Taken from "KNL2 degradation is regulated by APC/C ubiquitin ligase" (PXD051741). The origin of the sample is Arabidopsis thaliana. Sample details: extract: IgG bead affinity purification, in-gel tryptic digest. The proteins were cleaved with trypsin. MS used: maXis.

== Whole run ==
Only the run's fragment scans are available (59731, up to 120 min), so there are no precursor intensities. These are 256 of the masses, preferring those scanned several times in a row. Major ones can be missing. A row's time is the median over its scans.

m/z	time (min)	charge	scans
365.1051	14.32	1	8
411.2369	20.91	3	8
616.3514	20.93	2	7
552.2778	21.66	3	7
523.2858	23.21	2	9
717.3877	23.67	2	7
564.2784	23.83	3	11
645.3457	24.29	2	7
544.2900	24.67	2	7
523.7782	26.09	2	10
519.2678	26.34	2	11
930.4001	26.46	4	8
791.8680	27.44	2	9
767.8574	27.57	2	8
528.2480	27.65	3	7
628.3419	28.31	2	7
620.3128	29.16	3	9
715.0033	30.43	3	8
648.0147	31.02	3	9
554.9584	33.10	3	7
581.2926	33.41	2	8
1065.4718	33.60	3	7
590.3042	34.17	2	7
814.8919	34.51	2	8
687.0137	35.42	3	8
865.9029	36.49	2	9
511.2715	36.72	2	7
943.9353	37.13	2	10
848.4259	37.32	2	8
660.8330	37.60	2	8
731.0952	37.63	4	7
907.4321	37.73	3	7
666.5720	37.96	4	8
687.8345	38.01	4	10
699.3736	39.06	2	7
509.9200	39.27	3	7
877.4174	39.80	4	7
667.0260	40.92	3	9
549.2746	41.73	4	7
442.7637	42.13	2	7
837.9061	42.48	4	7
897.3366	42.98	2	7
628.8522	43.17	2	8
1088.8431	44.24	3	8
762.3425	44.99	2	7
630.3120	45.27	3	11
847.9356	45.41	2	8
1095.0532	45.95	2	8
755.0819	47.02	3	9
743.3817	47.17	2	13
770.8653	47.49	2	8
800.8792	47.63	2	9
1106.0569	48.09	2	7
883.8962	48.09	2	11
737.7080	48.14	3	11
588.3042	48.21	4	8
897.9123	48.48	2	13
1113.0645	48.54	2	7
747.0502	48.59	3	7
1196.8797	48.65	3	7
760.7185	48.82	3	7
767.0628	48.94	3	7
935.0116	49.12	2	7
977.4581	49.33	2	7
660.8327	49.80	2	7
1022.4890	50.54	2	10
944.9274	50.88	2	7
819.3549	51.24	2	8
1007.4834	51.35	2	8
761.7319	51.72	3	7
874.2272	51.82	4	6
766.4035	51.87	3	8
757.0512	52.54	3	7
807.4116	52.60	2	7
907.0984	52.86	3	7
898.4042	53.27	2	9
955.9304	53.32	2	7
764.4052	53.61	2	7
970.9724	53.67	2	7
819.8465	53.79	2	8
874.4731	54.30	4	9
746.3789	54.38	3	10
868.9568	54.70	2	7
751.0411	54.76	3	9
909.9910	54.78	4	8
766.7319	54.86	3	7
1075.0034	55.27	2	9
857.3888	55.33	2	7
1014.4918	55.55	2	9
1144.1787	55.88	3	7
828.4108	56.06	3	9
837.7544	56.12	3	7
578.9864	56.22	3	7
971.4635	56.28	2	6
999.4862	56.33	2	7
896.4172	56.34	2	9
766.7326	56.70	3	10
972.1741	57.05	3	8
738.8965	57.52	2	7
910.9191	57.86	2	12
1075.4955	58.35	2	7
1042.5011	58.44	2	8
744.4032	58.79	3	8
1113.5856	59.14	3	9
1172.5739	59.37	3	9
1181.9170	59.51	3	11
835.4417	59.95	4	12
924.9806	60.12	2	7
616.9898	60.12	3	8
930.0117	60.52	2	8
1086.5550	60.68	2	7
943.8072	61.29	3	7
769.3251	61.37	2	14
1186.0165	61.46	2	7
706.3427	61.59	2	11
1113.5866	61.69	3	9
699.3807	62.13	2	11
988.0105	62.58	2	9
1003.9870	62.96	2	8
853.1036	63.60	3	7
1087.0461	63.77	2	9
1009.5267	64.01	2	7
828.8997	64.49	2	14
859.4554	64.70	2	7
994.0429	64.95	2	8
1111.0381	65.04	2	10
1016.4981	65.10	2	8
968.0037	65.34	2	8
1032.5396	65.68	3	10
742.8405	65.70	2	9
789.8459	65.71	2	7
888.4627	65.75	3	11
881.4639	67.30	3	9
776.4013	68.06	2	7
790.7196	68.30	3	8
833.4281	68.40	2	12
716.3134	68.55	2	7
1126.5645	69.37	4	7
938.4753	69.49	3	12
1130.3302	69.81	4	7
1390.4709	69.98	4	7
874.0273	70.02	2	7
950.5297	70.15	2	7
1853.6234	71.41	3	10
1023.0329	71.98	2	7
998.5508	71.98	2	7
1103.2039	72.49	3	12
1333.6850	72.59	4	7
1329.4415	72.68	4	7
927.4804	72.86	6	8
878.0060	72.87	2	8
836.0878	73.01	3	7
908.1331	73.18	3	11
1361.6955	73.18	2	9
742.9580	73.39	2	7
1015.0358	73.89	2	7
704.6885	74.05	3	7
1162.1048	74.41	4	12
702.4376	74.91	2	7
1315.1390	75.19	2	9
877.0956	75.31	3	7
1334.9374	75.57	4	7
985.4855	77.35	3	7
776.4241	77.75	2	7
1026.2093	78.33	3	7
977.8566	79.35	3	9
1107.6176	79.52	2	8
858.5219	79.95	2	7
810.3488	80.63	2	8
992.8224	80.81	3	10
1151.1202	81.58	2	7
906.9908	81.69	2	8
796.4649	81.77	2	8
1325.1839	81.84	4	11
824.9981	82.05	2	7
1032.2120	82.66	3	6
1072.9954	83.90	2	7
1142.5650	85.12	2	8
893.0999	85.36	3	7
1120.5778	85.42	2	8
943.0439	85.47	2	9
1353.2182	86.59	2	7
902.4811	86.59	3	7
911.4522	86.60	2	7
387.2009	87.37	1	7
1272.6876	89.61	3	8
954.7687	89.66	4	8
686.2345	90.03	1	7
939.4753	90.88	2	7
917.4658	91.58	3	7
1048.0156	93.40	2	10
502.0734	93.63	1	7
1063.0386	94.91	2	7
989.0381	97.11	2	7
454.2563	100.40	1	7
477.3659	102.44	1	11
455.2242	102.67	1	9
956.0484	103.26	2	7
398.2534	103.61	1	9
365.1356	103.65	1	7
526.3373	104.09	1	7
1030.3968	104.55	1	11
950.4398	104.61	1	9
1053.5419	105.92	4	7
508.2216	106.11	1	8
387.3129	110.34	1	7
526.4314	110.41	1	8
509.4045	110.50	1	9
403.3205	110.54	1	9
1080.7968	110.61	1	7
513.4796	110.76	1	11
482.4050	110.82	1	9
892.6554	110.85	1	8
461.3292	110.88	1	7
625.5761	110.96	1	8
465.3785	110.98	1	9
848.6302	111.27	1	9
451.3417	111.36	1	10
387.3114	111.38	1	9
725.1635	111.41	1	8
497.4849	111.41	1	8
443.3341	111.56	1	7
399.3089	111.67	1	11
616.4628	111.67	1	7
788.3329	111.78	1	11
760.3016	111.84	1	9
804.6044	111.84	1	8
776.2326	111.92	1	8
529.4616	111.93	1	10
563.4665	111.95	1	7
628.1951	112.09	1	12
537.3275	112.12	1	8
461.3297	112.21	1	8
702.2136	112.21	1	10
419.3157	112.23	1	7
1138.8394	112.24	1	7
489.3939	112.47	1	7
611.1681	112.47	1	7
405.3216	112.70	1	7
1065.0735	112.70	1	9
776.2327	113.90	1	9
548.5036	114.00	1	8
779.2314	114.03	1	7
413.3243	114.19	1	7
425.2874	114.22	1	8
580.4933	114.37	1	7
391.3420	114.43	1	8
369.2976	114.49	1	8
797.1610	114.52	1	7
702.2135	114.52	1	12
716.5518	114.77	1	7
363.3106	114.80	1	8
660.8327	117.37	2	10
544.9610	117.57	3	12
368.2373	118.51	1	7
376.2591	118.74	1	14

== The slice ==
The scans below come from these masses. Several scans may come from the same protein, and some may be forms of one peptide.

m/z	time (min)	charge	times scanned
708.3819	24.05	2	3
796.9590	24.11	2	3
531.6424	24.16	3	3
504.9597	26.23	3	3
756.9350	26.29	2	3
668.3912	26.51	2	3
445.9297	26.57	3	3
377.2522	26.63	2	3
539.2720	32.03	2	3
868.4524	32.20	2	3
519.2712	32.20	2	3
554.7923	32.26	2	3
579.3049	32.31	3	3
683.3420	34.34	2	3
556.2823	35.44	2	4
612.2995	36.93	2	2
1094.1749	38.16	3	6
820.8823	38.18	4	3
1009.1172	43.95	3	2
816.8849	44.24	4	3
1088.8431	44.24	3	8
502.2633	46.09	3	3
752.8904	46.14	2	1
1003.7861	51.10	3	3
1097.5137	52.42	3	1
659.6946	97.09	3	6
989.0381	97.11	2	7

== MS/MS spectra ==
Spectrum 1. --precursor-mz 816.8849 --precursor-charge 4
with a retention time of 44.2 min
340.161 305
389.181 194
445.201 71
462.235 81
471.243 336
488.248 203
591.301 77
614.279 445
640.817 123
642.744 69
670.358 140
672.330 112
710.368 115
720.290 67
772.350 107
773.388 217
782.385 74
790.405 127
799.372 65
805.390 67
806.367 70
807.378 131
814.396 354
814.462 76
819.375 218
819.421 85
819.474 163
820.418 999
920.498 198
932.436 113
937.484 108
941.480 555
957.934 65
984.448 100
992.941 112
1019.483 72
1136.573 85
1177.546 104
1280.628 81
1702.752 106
Call: VREELYFQNYMNDPNAPGGQPATQQSGPR (strong)
Peak assignments:
m/z 672.33: y6
m/z 773.39: y7
m/z 941.48: y9
m/z 471.24: y9(2+)
m/z 1280.63: y13
m/z 640.82: y13(2+)
m/z 790.41: b6
m/z 937.48: b7
m/z 1702.75: b13
m/z 992.94: b16(2+)
m/z 462.24: y9-H2O(2+)
m/z 340.16: internal NAPG
m/z 445.20: internal TQQS

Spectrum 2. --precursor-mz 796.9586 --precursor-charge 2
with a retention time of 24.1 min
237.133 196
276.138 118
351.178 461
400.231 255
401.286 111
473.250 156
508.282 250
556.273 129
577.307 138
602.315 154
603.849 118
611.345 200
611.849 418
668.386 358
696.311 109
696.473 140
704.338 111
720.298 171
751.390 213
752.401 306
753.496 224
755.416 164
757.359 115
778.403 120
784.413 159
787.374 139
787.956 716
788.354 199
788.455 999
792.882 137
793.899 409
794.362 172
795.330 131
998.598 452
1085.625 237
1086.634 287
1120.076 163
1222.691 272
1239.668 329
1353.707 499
Call: EKLHSGSTGPVVIIR (very strong)
Peak assignments:
m/z 401.29: y3
m/z 696.47: y6
m/z 753.50: y7
m/z 998.60: y10
m/z 1085.63: y11
m/z 1222.69: y12
m/z 611.85: y12(2+)
m/z 668.39: y13(2+)
m/z 508.28: b4
m/z 577.31: b5-H2O
m/z 787.96: precursor-H2O(2+)
m/z 788.46: precursor-NH3(2+)
m/z 1086.63: y11 iso1
Probable second peptide in the scan: VHNPVVESSIQPQR, charge 2, m/z 795.42; its peaks: b2 237.13, b3 351.18, y3 400.23, y11 1239.67, y12 1353.71

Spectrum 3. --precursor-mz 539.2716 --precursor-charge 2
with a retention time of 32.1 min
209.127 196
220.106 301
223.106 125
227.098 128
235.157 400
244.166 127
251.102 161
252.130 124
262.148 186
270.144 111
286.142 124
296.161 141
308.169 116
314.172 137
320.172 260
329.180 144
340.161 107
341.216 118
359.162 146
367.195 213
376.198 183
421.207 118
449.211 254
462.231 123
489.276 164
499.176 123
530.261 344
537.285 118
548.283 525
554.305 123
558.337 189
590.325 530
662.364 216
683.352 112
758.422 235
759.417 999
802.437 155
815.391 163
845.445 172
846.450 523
Call: [+26.0157]-VHGLDYYGK (strong)
Peak assignments:
m/z 367.20: y3
m/z 530.26: y4
m/z 815.39: y7
m/z 320.17: b3
m/z 548.28: b5
m/z 235.16: a2
m/z 286.14: internal GLD
m/z 308.17: internal HGL

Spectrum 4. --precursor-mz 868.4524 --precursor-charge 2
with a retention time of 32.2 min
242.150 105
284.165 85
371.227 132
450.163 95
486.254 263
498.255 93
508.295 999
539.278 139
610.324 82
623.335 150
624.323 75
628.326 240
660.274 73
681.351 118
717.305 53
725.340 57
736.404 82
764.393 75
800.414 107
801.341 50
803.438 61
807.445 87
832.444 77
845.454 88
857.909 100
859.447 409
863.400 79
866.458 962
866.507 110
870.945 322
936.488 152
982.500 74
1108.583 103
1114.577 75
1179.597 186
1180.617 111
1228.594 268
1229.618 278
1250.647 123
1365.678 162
Call: EKIDAAATEALDPHVR (very strong)
Peak assignments:
m/z 508.30: y4
m/z 623.34: y5
m/z 736.40: y6
m/z 807.45: y7
m/z 936.49: y8
m/z 1108.58: y10
m/z 1179.60: y11
m/z 1250.65: y12
m/z 1365.68: y13
m/z 371.23: b3
m/z 486.25: b4
m/z 628.33: b6
m/z 800.41: b8
m/z 1228.59: b12
m/z 539.28: b5-H2O
m/z 610.32: b6-H2O
m/z 681.35: b7-H2O
m/z 982.50: b10-H2O
m/z 859.45: precursor-H2O(2+)

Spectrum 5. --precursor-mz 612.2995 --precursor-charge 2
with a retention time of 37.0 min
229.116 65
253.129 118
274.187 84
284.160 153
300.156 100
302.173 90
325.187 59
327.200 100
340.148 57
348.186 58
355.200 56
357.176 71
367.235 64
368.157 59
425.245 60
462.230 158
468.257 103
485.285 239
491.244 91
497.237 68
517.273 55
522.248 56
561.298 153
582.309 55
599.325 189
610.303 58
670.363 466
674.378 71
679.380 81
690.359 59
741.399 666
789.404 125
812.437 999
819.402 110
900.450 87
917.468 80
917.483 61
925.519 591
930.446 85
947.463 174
Call: IDAAATEALDPH (very weak)
Peak assignments:
m/z 253.13: y2
m/z 368.16: y3
m/z 229.12: b2
m/z 300.16: b3

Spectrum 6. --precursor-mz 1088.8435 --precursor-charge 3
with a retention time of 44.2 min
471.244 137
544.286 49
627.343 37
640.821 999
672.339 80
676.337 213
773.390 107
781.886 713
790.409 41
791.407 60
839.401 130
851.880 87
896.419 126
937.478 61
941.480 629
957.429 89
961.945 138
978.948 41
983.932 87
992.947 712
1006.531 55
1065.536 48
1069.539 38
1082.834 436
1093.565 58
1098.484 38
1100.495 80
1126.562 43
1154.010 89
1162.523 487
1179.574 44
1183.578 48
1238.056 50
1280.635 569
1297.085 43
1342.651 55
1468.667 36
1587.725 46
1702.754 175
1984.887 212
The same neutral mass as scan 1, at another charge and at about the same time. The peaks in common include that scan's b13, b16(2+), y6, y7, y9, y9(2+), y13 and y13(2+).
Call: VREELYFQNYMNDPNAPGGQPATQQSGPR (very strong)
Peak assignments:
m/z 544.29: y5
m/z 672.34: y6
m/z 773.39: y7
m/z 941.48: y9
m/z 471.24: y9(2+)
m/z 1069.54: y10
m/z 1126.56: y11
m/z 1183.58: y12
m/z 1280.64: y13
m/z 640.82: y13(2+)
m/z 676.34: y14(2+)
m/z 781.89: y16(2+)
m/z 839.40: y17(2+)
m/z 896.42: y18(2+)
m/z 961.95: y19(2+)
m/z 1100.50: y21(2+)
m/z 1238.06: y23(2+)
m/z 627.34: b5
m/z 790.41: b6
m/z 937.48: b7
m/z 1065.54: b8
m/z 1179.57: b9
m/z 1342.65: b10
m/z 1587.73: b12
m/z 1702.75: b13
m/z 851.88: b13(2+)
m/z 957.43: b15(2+)
m/z 1984.89: b16
m/z 992.95: b16(2+)
m/z 1162.52: b20(2+)
m/z 1297.09: b23(2+)
m/z 1468.67: b26(2+)
m/z 983.93: b16-H2O(2+)
m/z 1154.01: b20-NH3(2+)
m/z 1082.83: precursor-H2O(3+)

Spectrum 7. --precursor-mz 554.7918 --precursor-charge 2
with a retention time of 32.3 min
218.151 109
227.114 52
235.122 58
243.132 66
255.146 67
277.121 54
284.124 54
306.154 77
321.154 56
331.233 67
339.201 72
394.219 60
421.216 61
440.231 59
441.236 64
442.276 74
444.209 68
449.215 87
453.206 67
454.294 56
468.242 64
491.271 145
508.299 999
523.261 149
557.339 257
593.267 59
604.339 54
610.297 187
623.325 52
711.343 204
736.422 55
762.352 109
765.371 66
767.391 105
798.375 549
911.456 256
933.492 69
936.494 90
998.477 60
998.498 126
Compared with scan 4, the neutral mass is about 627.32 Da lighter. The peaks in common include that scan's y4, y5, y6 and y8.
Call: ATEALDPHVR (strong)
Peak assignments:
m/z 508.30: y4
m/z 623.33: y5
m/z 736.42: y6
m/z 936.49: y8
m/z 394.22: y3-NH3
m/z 491.27: y4-NH3
m/z 284.12: b3-H2O
m/z 468.24: b5-H2O
m/z 449.22: internal DPHV

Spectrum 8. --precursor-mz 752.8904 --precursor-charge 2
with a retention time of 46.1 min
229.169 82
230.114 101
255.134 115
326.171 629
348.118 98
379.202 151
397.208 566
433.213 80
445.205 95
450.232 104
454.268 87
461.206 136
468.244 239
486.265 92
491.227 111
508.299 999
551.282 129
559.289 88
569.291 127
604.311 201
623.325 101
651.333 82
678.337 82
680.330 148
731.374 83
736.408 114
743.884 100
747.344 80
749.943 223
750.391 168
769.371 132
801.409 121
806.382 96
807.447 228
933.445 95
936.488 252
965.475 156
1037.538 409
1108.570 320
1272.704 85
Relative to scan 4, the neutral mass is about 231.12 Da lighter. Shared peaks include scan 4's y4, y5, y6, y7, y8 and y10. Shifted by that mass: scan 4's b4 to 255.13 (b2 here), b6 to 397.21 (b4 here), b8 to 569.29 (b6 here).
Call: [+26.0157]-IDAAATEALDPHVR (strong)
Peak assignments:
m/z 508.30: y4
m/z 623.33: y5
m/z 736.41: y6
m/z 807.45: y7
m/z 936.49: y8
m/z 1037.54: y9
m/z 1108.57: y10
m/z 255.13: b2
m/z 326.17: b3
m/z 397.21: b4
m/z 468.24: b5
m/z 569.29: b6
m/z 769.37: b8
m/z 450.23: b5-H2O
m/z 551.28: b6-H2O
m/z 680.33: b7-H2O
m/z 743.88: precursor-H2O(2+)

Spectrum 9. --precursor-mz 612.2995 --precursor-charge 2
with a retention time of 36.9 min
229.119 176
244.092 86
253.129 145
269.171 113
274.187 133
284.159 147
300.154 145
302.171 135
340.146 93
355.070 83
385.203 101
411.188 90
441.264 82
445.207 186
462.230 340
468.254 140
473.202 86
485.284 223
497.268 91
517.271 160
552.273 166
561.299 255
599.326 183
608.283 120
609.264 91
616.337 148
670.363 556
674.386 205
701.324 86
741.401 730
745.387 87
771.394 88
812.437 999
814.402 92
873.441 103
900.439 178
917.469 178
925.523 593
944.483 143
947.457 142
Call: IDAAATEALDPH (weak)
Peak assignments:
m/z 253.13: y2
m/z 552.27: y5
m/z 229.12: b2
m/z 300.15: b3

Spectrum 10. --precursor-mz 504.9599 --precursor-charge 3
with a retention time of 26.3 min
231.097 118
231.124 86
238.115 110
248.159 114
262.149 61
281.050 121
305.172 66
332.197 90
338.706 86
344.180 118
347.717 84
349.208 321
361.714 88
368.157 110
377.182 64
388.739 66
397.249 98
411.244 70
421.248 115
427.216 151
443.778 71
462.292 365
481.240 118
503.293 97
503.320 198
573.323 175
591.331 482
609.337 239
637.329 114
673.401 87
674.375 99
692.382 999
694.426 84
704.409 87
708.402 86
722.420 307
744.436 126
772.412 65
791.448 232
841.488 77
Call: LKHTELVTELTTK (very strong)
Peak assignments:
m/z 248.16: y2
m/z 349.21: y3
m/z 462.29: y4
m/z 591.33: y5
m/z 692.38: y6
m/z 791.45: y7
m/z 609.34: b5
m/z 305.17: b5(2+)
m/z 722.42: b6
m/z 361.71: b6(2+)
m/z 411.24: b7(2+)
m/z 573.32: y5-H2O
m/z 674.38: y6-H2O
m/z 704.41: b6-H2O
m/z 694.43: a6
m/z 231.10: internal TE
m/z 344.18: internal TEL
m/z 368.16: internal HTE
m/z 481.24: internal HTEL

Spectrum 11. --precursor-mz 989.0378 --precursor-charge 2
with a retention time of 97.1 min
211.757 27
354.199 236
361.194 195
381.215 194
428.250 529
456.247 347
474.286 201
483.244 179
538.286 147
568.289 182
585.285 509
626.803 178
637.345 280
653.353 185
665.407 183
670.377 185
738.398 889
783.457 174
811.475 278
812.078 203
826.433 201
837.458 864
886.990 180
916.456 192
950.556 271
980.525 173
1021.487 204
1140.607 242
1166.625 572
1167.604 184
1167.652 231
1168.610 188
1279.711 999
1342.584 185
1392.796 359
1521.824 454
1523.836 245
Call: GLEGVELLDTLVTYLWR (very strong)
Peak assignments:
m/z 361.19: y2
m/z 474.29: y3
m/z 637.35: y4
m/z 738.40: y5
m/z 837.46: y6
m/z 950.56: y7
m/z 1166.63: y9
m/z 1279.71: y10
m/z 1392.80: y11
m/z 1521.82: y12
m/z 456.25: b5
m/z 585.29: b6
m/z 1140.61: b11
m/z 428.25: a5
m/z 980.53: precursor-NH3(2+)

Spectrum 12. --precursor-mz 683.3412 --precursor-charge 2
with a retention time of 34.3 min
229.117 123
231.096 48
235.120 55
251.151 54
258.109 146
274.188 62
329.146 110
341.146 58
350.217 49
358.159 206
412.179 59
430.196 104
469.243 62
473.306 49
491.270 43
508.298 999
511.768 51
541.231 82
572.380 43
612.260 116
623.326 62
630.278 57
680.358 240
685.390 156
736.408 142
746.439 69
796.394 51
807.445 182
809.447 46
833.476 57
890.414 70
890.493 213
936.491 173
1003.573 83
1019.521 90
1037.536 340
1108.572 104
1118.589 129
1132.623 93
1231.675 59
Compared with scan 7, this peptide measures about 257.10 Da heavier. Recurring here: that scan's y4, y5, y6 and y8.
Call: DAAATEALDPHVR (very strong)
Peak assignments:
m/z 274.19: y2
m/z 508.30: y4
m/z 623.33: y5
m/z 736.41: y6
m/z 807.45: y7
m/z 936.49: y8
m/z 1037.54: y9
m/z 1108.57: y10
m/z 258.11: b3
m/z 329.15: b4
m/z 430.20: b5
m/z 630.28: b7
m/z 491.27: y4-NH3
m/z 1019.52: y9-H2O
m/z 412.18: b5-H2O
m/z 541.23: b6-H2O
m/z 612.26: b7-H2O
m/z 229.12: internal LD
m/z 231.10: internal TE
m/z 235.12: internal PH

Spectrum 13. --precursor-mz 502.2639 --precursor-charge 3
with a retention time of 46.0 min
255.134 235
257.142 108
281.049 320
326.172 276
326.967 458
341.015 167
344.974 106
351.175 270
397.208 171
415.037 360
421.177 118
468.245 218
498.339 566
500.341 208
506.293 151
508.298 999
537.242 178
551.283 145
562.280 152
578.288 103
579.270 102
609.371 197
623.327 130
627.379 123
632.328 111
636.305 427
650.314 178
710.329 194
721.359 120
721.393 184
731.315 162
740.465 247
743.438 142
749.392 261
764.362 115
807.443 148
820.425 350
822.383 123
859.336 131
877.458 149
Same neutral mass as scan 8, at another charge and at about the same time. The peaks in common include scan 8's b2, b3, b4, b5, y4, y5 and y7.
Call: [+26.0157]-IDAAATEALDPHVR (strong)
Peak assignments:
m/z 508.30: y4
m/z 623.33: y5
m/z 807.44: y7
m/z 255.13: b2
m/z 326.17: b3
m/z 397.21: b4
m/z 468.25: b5
m/z 551.28: b6-H2O

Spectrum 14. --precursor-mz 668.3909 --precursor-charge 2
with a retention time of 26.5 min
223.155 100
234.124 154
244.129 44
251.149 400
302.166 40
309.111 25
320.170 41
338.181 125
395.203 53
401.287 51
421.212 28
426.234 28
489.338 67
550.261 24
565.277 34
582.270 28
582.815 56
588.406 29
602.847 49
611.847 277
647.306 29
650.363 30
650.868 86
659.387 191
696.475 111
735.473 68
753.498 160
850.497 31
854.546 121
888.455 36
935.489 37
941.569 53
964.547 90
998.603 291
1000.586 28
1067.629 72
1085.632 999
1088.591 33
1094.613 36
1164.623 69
Compared with scan 2, this peptide measures about 257.14 Da lighter. The peaks in common include scan 2's y3, y6, y7, y10, y11 and y12(2+). Shifted by that mass: that scan's b4 to 251.15 (b2 here).
Call: LHSGSTGPVVIIR (very strong)
Peak assignments:
m/z 401.29: y3
m/z 696.48: y6
m/z 753.50: y7
m/z 854.55: y8
m/z 941.57: y9
m/z 998.60: y10
m/z 1085.63: y11
m/z 611.85: y12(2+)
m/z 251.15: b2
m/z 338.18: b3
m/z 395.20: b4
m/z 935.49: b10
m/z 1067.63: y11-H2O
m/z 602.85: y12-H2O(2+)
m/z 320.17: b3-H2O
m/z 565.28: b6-H2O
m/z 223.16: a2
m/z 659.39: precursor-H2O(2+)
Probable second peptide in the scan: TAAENDFVTLKK, charge 2, m/z 668.86; its peaks: b3 244.13, y4 489.34, y5 588.41, y6 735.47, y7 850.50, y8 964.55, y10 1164.62

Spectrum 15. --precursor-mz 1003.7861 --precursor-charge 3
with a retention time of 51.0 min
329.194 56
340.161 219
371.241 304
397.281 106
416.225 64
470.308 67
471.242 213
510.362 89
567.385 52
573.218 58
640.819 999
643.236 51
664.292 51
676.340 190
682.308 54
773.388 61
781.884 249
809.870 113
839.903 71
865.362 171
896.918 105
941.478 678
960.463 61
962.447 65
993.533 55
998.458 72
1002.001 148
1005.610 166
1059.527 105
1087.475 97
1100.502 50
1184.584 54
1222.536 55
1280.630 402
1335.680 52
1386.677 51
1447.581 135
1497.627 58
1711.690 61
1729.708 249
Relative to scan 6, this peptide measures about 255.17 Da lighter. The peaks in common include that scan's y7, y9, y9(2+), y13, y13(2+), y14(2+), y16(2+) and y21(2+). Shifted by that mass: that scan's b7 to 682.31 (b5 here), b10 to 1087.48 (b8 here), b13 to 1447.58 (b11 here), b16 to 1729.71 (b14 here).
Call: EELYFQNYMNDPNAPGGQPATQQSGPR (strong)
Peak assignments:
m/z 329.19: y3
m/z 416.23: y4
m/z 773.39: y7
m/z 941.48: y9
m/z 471.24: y9(2+)
m/z 1280.63: y13
m/z 640.82: y13(2+)
m/z 676.34: y14(2+)
m/z 781.88: y16(2+)
m/z 1100.50: y21(2+)
m/z 682.31: b5
m/z 1087.48: b8
m/z 1447.58: b11
m/z 1729.71: b14
m/z 664.29: b5-H2O
m/z 1711.69: b14-H2O
m/z 340.16: internal NAPG

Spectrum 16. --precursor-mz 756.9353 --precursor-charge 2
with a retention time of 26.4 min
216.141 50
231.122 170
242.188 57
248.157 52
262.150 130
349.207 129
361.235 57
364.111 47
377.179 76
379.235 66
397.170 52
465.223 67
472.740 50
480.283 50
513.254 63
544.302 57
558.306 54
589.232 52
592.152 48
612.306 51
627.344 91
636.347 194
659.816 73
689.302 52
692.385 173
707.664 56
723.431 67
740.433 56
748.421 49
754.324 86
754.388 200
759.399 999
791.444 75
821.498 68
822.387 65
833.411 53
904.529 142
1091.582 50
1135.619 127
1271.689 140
The same neutral mass as scan 10, at another charge and at about the same time. Recurring here: that scan's y2, y3, y6 and y7.
Call: LKHTELVTELTTK (very strong)
Peak assignments:
m/z 248.16: y2
m/z 349.21: y3
m/z 692.39: y6
m/z 791.44: y7
m/z 904.53: y8
m/z 1271.69: y11
m/z 636.35: y11(2+)
m/z 242.19: b2
m/z 480.28: b4
m/z 821.50: b7
m/z 627.34: y11-H2O(2+)
m/z 361.24: b3-H2O
m/z 748.42: precursor-NH3(2+)

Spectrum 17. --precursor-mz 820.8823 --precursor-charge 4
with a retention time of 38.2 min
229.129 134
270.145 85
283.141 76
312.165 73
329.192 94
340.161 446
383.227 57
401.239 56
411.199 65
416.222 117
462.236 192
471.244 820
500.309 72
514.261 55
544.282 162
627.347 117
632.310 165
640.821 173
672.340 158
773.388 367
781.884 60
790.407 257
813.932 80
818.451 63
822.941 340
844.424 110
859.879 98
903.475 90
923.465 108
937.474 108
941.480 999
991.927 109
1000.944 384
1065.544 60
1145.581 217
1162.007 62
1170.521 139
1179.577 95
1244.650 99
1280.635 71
Relative to scan 1, this peptide measures about 15.99 Da heavier. Shared peaks include that scan's b6, b7, y6, y7, y9, y9(2+), y13 and y13(2+). Shifted by that mass, divided by the ion's charge: that scan's b16(2+) to 1000.94.
Call: VREELYFQNYM[+15.9949]NDPNAPGGQPATQQSGPR (very strong)
Peak assignments:
m/z 329.19: y3
m/z 416.22: y4
m/z 544.28: y5
m/z 672.34: y6
m/z 773.39: y7
m/z 844.42: y8
m/z 941.48: y9
m/z 471.24: y9(2+)
m/z 1280.64: y13
m/z 640.82: y13(2+)
m/z 781.88: y16(2+)
m/z 514.26: b4
m/z 627.35: b5
m/z 790.41: b6
m/z 937.47: b7
m/z 1065.54: b8
m/z 1179.58: b9
m/z 859.88: b13(2+)
m/z 1000.94: b16(2+)
m/z 1170.52: b20(2+)
m/z 312.17: y3-NH3
m/z 923.47: y9-H2O
m/z 462.24: y9-H2O(2+)
m/z 632.31: y13-NH3(2+)
m/z 991.93: b16-H2O(2+)
m/z 1162.01: b20-NH3(2+)
m/z 270.15: internal PAT
m/z 283.14: internal PNA
m/z 340.16: internal NAPG

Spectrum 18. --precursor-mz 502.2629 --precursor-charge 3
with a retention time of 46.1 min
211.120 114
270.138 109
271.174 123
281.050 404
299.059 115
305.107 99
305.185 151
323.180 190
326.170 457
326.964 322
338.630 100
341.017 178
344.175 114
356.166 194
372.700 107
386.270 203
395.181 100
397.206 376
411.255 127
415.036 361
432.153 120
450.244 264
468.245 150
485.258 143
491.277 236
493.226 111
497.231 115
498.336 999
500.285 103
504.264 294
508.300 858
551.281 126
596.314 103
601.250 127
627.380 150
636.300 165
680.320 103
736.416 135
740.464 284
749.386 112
Call: [+26.0157]-IDAAATEALDPHVR (weak)
Peak assignments:
m/z 508.30: y4
m/z 736.42: y6
m/z 326.17: b3
m/z 397.21: b4
m/z 468.25: b5
m/z 491.28: y4-NH3
m/z 551.28: b6-H2O
m/z 680.32: b7-H2O

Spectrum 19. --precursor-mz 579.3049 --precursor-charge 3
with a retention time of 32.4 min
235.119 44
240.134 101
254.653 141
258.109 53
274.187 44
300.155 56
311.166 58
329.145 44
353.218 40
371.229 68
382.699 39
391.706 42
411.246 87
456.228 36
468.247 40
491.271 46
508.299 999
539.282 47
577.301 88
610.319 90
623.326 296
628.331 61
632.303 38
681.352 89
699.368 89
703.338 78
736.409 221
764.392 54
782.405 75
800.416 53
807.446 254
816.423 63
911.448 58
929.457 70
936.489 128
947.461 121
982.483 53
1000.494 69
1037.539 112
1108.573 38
The same neutral mass as scan 4, in a different charge state and at about the same time. Recurring here: that scan's b6, b8, y4, y5, y6, y7, y8 and y10.
Call: EKIDAAATEALDPHVR (very strong)
Peak assignments:
m/z 274.19: y2
m/z 411.25: y3
m/z 508.30: y4
m/z 254.65: y4(2+)
m/z 623.33: y5
m/z 736.41: y6
m/z 807.45: y7
m/z 936.49: y8
m/z 1037.54: y9
m/z 1108.57: y10
m/z 371.23: b3
m/z 628.33: b6
m/z 699.37: b7
m/z 800.42: b8
m/z 929.46: b9
m/z 1000.49: b10
m/z 491.27: y4-NH3
m/z 240.13: b2-H2O
m/z 353.22: b3-H2O
m/z 468.25: b4-H2O
m/z 235.12: b4-NH3(2+)
m/z 539.28: b5-H2O
m/z 610.32: b6-H2O
m/z 681.35: b7-H2O
m/z 782.41: b8-H2O
m/z 391.71: b8-H2O(2+)
m/z 911.45: b9-H2O
m/z 456.23: b9-H2O(2+)
m/z 982.48: b10-H2O
m/z 258.11: internal DAA
m/z 300.16: internal IDA
m/z 329.15: internal DAAA

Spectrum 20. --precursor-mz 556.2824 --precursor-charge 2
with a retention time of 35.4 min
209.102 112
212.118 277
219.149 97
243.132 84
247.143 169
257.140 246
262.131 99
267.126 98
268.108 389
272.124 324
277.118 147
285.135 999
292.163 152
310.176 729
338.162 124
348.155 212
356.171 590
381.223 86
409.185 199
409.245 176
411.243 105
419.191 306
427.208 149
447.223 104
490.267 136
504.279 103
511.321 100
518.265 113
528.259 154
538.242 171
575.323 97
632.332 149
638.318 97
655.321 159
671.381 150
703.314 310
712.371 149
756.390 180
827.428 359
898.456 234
Call: FHAAEFVYK (very strong)
Peak assignments:
m/z 310.18: y2
m/z 409.25: y3
m/z 756.39: y6
m/z 827.43: y7
m/z 285.14: b2
m/z 356.17: b3
m/z 427.21: b4
m/z 703.31: b6
m/z 292.16: y2-H2O
m/z 267.13: b2-H2O
m/z 338.16: b3-H2O
m/z 538.24: b5-H2O
m/z 257.14: a2
m/z 209.10: internal HA
m/z 219.15: internal FV-CO
m/z 247.14: internal FV
m/z 272.12: internal AAE
m/z 277.12: internal EF
m/z 348.16: internal AEF
m/z 409.19: internal HAAE
m/z 419.19: internal AAEF
m/z 447.22: internal AEFV

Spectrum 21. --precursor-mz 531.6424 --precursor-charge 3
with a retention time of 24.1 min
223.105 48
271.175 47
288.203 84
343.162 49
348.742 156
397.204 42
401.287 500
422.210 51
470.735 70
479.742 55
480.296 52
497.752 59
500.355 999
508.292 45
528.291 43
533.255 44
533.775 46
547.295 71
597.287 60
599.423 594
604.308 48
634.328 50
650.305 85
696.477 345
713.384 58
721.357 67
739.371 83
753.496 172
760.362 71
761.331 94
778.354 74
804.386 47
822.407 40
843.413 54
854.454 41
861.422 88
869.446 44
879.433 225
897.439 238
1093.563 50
Same neutral mass as scan 2, in a different charge state and at about the same time. The peaks in common include that scan's b4, y3, y6 and y7.
Call: EKLHSGSTGPVVIIR (very strong)
Peak assignments:
m/z 288.20: y2
m/z 401.29: y3
m/z 500.36: y4
m/z 599.42: y5
m/z 696.48: y6
m/z 348.74: y6(2+)
m/z 753.50: y7
m/z 508.29: b4
m/z 739.37: b7
m/z 897.44: b9
m/z 497.75: b10(2+)
m/z 1093.56: b11
m/z 271.18: y2-NH3
m/z 634.33: b6-H2O
m/z 721.36: b7-H2O
m/z 822.41: b8-H2O
m/z 879.43: b9-H2O
m/z 480.30: a4
m/z 869.45: a9
m/z 343.16: internal STGP

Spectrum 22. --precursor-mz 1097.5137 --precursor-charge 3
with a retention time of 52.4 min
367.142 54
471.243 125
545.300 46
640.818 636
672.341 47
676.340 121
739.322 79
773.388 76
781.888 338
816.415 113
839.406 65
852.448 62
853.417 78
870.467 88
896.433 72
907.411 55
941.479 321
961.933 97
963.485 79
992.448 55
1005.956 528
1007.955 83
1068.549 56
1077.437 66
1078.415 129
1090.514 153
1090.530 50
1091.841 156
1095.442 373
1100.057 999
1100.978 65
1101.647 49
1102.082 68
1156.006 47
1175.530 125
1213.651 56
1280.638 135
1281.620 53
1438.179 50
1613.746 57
Call: [+26.0157]-VREELYFQNYMNDPNAPGGQPATQQSGPR (very weak)
Peak assignments:
m/z 672.34: y6
m/z 773.39: y7
m/z 941.48: y9
m/z 471.24: y9(2+)
m/z 1280.64: y13
m/z 640.82: y13(2+)
m/z 676.34: y14(2+)
m/z 781.89: y16(2+)
m/z 839.41: y17(2+)
m/z 896.43: y18(2+)
m/z 961.93: y19(2+)
m/z 816.42: b6
m/z 963.49: b7
m/z 1613.75: b12
m/z 1005.96: b16(2+)
m/z 1175.53: b20(2+)
m/z 1438.18: b25(2+)
m/z 1156.01: y22-NH3(2+)
m/z 1091.84: precursor-NH3(3+)

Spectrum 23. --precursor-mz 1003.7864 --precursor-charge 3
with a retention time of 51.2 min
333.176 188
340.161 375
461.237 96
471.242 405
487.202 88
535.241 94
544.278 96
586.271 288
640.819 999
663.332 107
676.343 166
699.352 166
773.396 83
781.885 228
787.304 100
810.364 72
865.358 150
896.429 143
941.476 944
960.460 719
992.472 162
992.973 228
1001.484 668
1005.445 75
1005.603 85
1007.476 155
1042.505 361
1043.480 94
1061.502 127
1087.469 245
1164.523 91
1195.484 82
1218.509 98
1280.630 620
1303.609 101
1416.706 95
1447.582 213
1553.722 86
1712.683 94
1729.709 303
Same precursor as scan 15 and at about the same time. Shared peaks include scan 15's b11, b14, y9, y9(2+), y13, y13(2+), y14(2+) and y16(2+).
Call: EELYFQNYMNDPNAPGGQPATQQSGPR (strong)
Peak assignments:
m/z 544.28: y5
m/z 941.48: y9
m/z 471.24: y9(2+)
m/z 1280.63: y13
m/z 640.82: y13(2+)
m/z 676.34: y14(2+)
m/z 781.89: y16(2+)
m/z 1043.48: y20(2+)
m/z 1164.52: y22(2+)
m/z 535.24: b4
m/z 810.36: b6
m/z 1087.47: b8
m/z 1218.51: b9
m/z 1447.58: b11
m/z 1729.71: b14
m/z 1712.68: b14-NH3
m/z 340.16: internal NAPG

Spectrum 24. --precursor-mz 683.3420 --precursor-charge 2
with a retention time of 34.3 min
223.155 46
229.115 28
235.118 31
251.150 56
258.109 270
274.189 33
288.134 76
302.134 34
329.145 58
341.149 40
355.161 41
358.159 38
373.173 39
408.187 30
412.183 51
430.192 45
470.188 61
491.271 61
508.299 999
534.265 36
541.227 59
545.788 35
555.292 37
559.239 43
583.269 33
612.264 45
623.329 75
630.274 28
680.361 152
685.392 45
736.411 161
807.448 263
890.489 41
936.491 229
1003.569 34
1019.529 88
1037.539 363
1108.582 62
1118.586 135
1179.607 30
The same precursor as scan 12 and at about the same time. Recurring here: scan 12's y2, y4, y5, y6, y7, y8, y9 and y10.
Call: DAAATEALDPHVR (very strong)
Peak assignments:
m/z 274.19: y2
m/z 508.30: y4
m/z 623.33: y5
m/z 736.41: y6
m/z 807.45: y7
m/z 936.49: y8
m/z 1037.54: y9
m/z 1108.58: y10
m/z 1179.61: y11
m/z 258.11: b3
m/z 329.15: b4
m/z 430.19: b5
m/z 559.24: b6
m/z 630.27: b7
m/z 491.27: y4-NH3
m/z 1019.53: y9-H2O
m/z 545.79: y10-H2O(2+)
m/z 412.18: b5-H2O
m/z 541.23: b6-H2O
m/z 612.26: b7-H2O
m/z 235.12: internal PH
m/z 302.13: internal ATE
m/z 373.17: internal AATE

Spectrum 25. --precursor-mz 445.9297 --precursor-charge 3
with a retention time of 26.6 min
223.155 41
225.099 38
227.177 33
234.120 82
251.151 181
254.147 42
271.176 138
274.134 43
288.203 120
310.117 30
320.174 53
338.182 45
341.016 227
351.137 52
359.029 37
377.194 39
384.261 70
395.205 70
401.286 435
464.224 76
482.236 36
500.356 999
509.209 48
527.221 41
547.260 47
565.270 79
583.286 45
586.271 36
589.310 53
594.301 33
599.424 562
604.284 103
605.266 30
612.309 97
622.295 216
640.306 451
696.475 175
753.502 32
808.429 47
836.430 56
The same neutral mass as scan 14, at another charge and at about the same time. Shared peaks include scan 14's b2, b3, b4, y3, y6 and y7.
Call: LHSGSTGPVVIIR (very strong)
Peak assignments:
m/z 288.20: y2
m/z 401.29: y3
m/z 500.36: y4
m/z 599.42: y5
m/z 696.48: y6
m/z 753.50: y7
m/z 251.15: b2
m/z 338.18: b3
m/z 395.21: b4
m/z 482.24: b5
m/z 583.29: b6
m/z 640.31: b7
m/z 836.43: b9
m/z 271.18: y2-NH3
m/z 384.26: y3-NH3
m/z 320.17: b3-H2O
m/z 377.19: b4-H2O
m/z 464.22: b5-H2O
m/z 565.27: b6-H2O
m/z 622.30: b7-H2O
m/z 223.16: a2
m/z 612.31: a7
m/z 808.43: a9
m/z 225.10: internal HS
m/z 227.18: internal II

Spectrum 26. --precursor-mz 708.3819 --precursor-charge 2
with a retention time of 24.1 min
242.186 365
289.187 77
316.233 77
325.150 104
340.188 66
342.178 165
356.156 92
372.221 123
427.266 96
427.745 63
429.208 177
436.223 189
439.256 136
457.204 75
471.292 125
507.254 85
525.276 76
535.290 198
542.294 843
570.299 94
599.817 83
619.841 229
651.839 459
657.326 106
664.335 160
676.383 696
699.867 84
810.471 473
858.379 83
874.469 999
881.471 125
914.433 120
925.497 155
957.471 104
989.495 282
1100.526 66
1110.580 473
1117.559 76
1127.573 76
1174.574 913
Call: LKGQDPLEVM[+15.9949]AAK (very strong)
Peak assignments:
m/z 289.19: y3
m/z 436.22: y4
m/z 535.29: y5
m/z 664.34: y6
m/z 874.47: y8
m/z 989.50: y9
m/z 1117.56: y10
m/z 1174.57: y11
m/z 651.84: y12(2+)
m/z 242.19: b2
m/z 427.27: b4
m/z 542.29: b5
m/z 881.47: b8
m/z 1127.57: b10
m/z 372.22: y4-CH4SO
m/z 471.29: y5-CH4SO
m/z 810.47: y8-CH4SO
m/z 925.50: y9-CH4SO
m/z 1100.53: y10-NH3
m/z 1110.58: y11-CH4SO
m/z 619.84: y12-CH4SO(2+)
m/z 676.38: precursor-CH4SO(2+)
m/z 699.87: precursor-NH3(2+)
m/z 340.19: internal PLE
m/z 429.21: internal KGQD
m/z 439.26: internal PLEV
m/z 657.33: internal PLEVM[+15.9949]A

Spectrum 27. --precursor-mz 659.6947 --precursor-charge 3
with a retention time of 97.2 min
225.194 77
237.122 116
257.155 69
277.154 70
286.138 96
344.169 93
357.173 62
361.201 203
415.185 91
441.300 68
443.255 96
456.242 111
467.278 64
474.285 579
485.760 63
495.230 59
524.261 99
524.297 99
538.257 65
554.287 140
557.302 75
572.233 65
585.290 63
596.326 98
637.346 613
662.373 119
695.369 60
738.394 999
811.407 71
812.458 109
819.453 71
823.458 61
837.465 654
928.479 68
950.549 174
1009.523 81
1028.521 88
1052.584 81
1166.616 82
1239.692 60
Same neutral mass as scan 11, in a different charge state and at about the same time. The peaks in common include that scan's b6, y2, y3, y4, y5, y6, y7 and y9.
Call: GLEGVELLDTLVTYLWR (very strong)
Peak assignments:
m/z 361.20: y2
m/z 474.29: y3
m/z 637.35: y4
m/z 738.39: y5
m/z 837.47: y6
m/z 950.55: y7
m/z 1166.62: y9
m/z 357.17: b4
m/z 456.24: b5
m/z 585.29: b6
m/z 1239.69: b12
m/z 344.17: y2-NH3
m/z 819.45: y6-H2O
m/z 1009.52: b10-H2O
m/z 277.15: internal YL
m/z 415.19: internal EGVE
m/z 443.26: internal LLDT

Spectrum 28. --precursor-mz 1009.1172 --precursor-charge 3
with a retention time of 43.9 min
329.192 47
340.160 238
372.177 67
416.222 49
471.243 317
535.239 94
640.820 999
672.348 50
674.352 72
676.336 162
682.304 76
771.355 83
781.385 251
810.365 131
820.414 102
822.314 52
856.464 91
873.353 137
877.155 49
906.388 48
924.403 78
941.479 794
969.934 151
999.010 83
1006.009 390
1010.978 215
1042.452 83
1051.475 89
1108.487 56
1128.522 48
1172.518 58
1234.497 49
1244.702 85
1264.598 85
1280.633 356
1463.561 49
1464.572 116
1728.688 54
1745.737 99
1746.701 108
Compared with scan 23, the neutral mass is about 15.99 Da heavier. Recurring here: that scan's b4, b6, y9, y9(2+), y13, y13(2+) and y14(2+). Moved by the same mass, divided by the ion's charge: scan 23's b9 to 1234.50, b11 to 1463.56, y20(2+) to 1051.48, y22(2+) to 1172.52.
Call: EELYFQNYM[+15.9949]NDPNAPGGQPATQQSGPR (very strong)
Peak assignments:
m/z 329.19: y3
m/z 416.22: y4
m/z 672.35: y6
m/z 941.48: y9
m/z 471.24: y9(2+)
m/z 1280.63: y13
m/z 640.82: y13(2+)
m/z 676.34: y14(2+)
m/z 969.93: y19(2+)
m/z 1051.48: y20(2+)
m/z 1108.49: y21(2+)
m/z 1172.52: y22(2+)
m/z 372.18: b3
m/z 535.24: b4
m/z 682.30: b5
m/z 810.37: b6
m/z 924.40: b7
m/z 1234.50: b9
m/z 1463.56: b11
m/z 1042.45: y20-H2O(2+)
m/z 906.39: b7-H2O
m/z 1728.69: b14-NH3
m/z 340.16: internal NAPG

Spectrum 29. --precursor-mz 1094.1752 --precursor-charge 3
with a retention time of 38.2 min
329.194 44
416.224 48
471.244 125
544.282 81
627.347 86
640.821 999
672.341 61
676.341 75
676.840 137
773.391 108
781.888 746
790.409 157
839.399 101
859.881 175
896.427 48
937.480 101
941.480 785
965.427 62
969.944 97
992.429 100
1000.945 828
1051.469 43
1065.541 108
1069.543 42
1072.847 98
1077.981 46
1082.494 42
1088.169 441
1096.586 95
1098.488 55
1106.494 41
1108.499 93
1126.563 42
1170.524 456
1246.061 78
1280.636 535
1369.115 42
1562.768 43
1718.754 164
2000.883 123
The same neutral mass as scan 17, in a different charge state and at about the same time. Recurring here: that scan's y5, y6, y7, y9, y9(2+), y13, y13(2+) and y16(2+).
Call: VREELYFQNYM[+15.9949]NDPNAPGGQPATQQSGPR (very strong)
Peak assignments:
m/z 329.19: y3
m/z 416.22: y4
m/z 544.28: y5
m/z 672.34: y6
m/z 773.39: y7
m/z 941.48: y9
m/z 471.24: y9(2+)
m/z 1069.54: y10
m/z 1126.56: y11
m/z 1280.64: y13
m/z 640.82: y13(2+)
m/z 676.34: y14(2+)
m/z 1562.77: y16
m/z 781.89: y16(2+)
m/z 839.40: y17(2+)
m/z 896.43: y18(2+)
m/z 969.94: y19(2+)
m/z 1051.47: y20(2+)
m/z 1108.50: y21(2+)
m/z 1246.06: y23(2+)
m/z 627.35: b5
m/z 790.41: b6
m/z 937.48: b7
m/z 1065.54: b8
m/z 1718.75: b13
m/z 859.88: b13(2+)
m/z 965.43: b15(2+)
m/z 2000.88: b16
m/z 1000.95: b16(2+)
m/z 1077.98: b18(2+)
m/z 1106.49: b19(2+)
m/z 1170.52: b20(2+)
m/z 1369.12: b24(2+)
m/z 992.43: b16-NH3(2+)
m/z 1072.85: precursor-CH4SO(3+)
m/z 1088.17: precursor-H2O(3+)

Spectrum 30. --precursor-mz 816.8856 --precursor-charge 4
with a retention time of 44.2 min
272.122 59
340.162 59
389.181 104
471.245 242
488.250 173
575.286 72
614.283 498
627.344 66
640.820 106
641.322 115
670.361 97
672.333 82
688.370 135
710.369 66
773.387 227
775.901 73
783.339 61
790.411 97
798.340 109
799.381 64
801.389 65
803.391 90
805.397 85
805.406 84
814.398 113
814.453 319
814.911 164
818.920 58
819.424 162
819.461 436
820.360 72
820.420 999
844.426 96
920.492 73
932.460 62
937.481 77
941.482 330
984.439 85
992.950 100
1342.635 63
Same precursor as scan 1 and at about the same time. Recurring here: that scan's b6, b7, b16(2+), y6, y7, y9, y9(2+) and y13(2+).
Call: VREELYFQNYMNDPNAPGGQPATQQSGPR (strong)
Peak assignments:
m/z 672.33: y6
m/z 773.39: y7
m/z 844.43: y8
m/z 941.48: y9
m/z 471.25: y9(2+)
m/z 640.82: y13(2+)
m/z 627.34: b5
m/z 790.41: b6
m/z 937.48: b7
m/z 1342.64: b10
m/z 992.95: b16(2+)
m/z 984.44: b16-NH3(2+)
m/z 340.16: internal NAPG
m/z 641.32: y13(2+) iso1

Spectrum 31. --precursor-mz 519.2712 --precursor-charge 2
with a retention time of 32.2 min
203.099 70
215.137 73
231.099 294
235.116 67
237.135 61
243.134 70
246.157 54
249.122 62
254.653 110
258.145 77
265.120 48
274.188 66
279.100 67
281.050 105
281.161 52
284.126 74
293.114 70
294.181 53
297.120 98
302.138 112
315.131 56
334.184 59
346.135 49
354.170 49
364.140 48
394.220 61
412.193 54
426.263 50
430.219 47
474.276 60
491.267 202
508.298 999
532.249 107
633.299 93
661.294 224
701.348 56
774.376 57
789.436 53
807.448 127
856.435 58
Relative to scan 12, the neutral mass is about 328.14 Da lighter. Recurring here: that scan's y2, y4 and y7. Moved by the same mass: that scan's b7 to 302.14 (b3 here).
Call: TEALDPHVR (strong)
Peak assignments:
m/z 274.19: y2
m/z 508.30: y4
m/z 254.65: y4(2+)
m/z 807.45: y7
m/z 231.10: b2
m/z 302.14: b3
m/z 394.22: y3-NH3
m/z 491.27: y4-NH3
m/z 789.44: y7-H2O
m/z 284.13: b3-H2O
m/z 203.10: a2
m/z 237.14: internal HV

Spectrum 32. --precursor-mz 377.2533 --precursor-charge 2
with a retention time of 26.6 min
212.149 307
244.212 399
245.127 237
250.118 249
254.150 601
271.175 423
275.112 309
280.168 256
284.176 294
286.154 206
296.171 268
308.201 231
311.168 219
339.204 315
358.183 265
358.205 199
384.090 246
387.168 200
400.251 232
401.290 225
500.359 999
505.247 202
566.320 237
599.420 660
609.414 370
Compared with scan 25, this peptide measures about 582.28 Da lighter. Recurring here: that scan's y3, y4 and y5. Shifted by that mass: scan 25's b9 to 254.15 (b3 here).
Call: GPVVIIR (strong)
Peak assignments:
m/z 401.29: y3
m/z 500.36: y4
m/z 599.42: y5
m/z 254.15: b3
m/z 271.18: y2-NH3

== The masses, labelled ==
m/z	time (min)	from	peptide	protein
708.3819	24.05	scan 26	LKGQDPLEVM[+15.9949]AAK	SE
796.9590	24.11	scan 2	EKLHSGSTGPVVIIR	SE
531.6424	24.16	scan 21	EKLHSGSTGPVVIIR	SE
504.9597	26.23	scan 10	LKHTELVTELTTK	SE
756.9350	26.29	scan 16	LKHTELVTELTTK	SE
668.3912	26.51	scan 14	LHSGSTGPVVIIR	SE
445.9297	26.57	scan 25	LHSGSTGPVVIIR	SE
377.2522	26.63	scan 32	GPVVIIR	SE (or a close relative)
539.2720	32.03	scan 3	[+26.0157]-VHGLDYYGK	SE
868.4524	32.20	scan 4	EKIDAAATEALDPHVR	SE
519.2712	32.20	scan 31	TEALDPHVR	SE
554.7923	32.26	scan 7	ATEALDPHVR	SE
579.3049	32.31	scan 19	EKIDAAATEALDPHVR	SE
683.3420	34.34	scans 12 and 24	DAAATEALDPHVR	SE
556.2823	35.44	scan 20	FHAAEFVYK	SE
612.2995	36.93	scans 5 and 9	IDAAATEALDPH (only a guess)	SE, if the peptide is right
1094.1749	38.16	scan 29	VREELYFQNYM[+15.9949]NDPNAPGGQPATQQSGPR	SE
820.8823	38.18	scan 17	VREELYFQNYM[+15.9949]NDPNAPGGQPATQQSGPR	SE
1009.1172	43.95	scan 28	EELYFQNYM[+15.9949]NDPNAPGGQPATQQSGPR	SE
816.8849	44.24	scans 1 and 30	VREELYFQNYMNDPNAPGGQPATQQSGPR	SE
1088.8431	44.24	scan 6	VREELYFQNYMNDPNAPGGQPATQQSGPR	SE
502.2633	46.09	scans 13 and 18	[+26.0157]-IDAAATEALDPHVR	SE
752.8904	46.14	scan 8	[+26.0157]-IDAAATEALDPHVR	SE
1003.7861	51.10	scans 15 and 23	EELYFQNYMNDPNAPGGQPATQQSGPR	SE
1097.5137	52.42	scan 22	[+26.0157]-VREELYFQNYMNDPNAPGGQPATQQSGPR (only a guess)	SE, if the peptide is right
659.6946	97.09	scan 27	GLEGVELLDTLVTYLWR	SE
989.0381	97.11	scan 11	GLEGVELLDTLVTYLWR	SE

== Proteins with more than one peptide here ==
- Scans 1, 2, 3, 4, 6, 7, 8, 10, 11, 12, 13, 14, 15, 16, 17, 19, 20, 21, 23, 24, 25, 26, 27, 28, 29, 30, 31 and 32: 15 peptides of Serrate RNA effector molecule (SE, Q9ZVD0). These scans cover residues 375-389, 396-421, 459-487, 509-517 and 521-562 of its 720 residues. 1 of the peptides could also come from a close relative. Scans 5, 9, 18 and 22 may belong here too.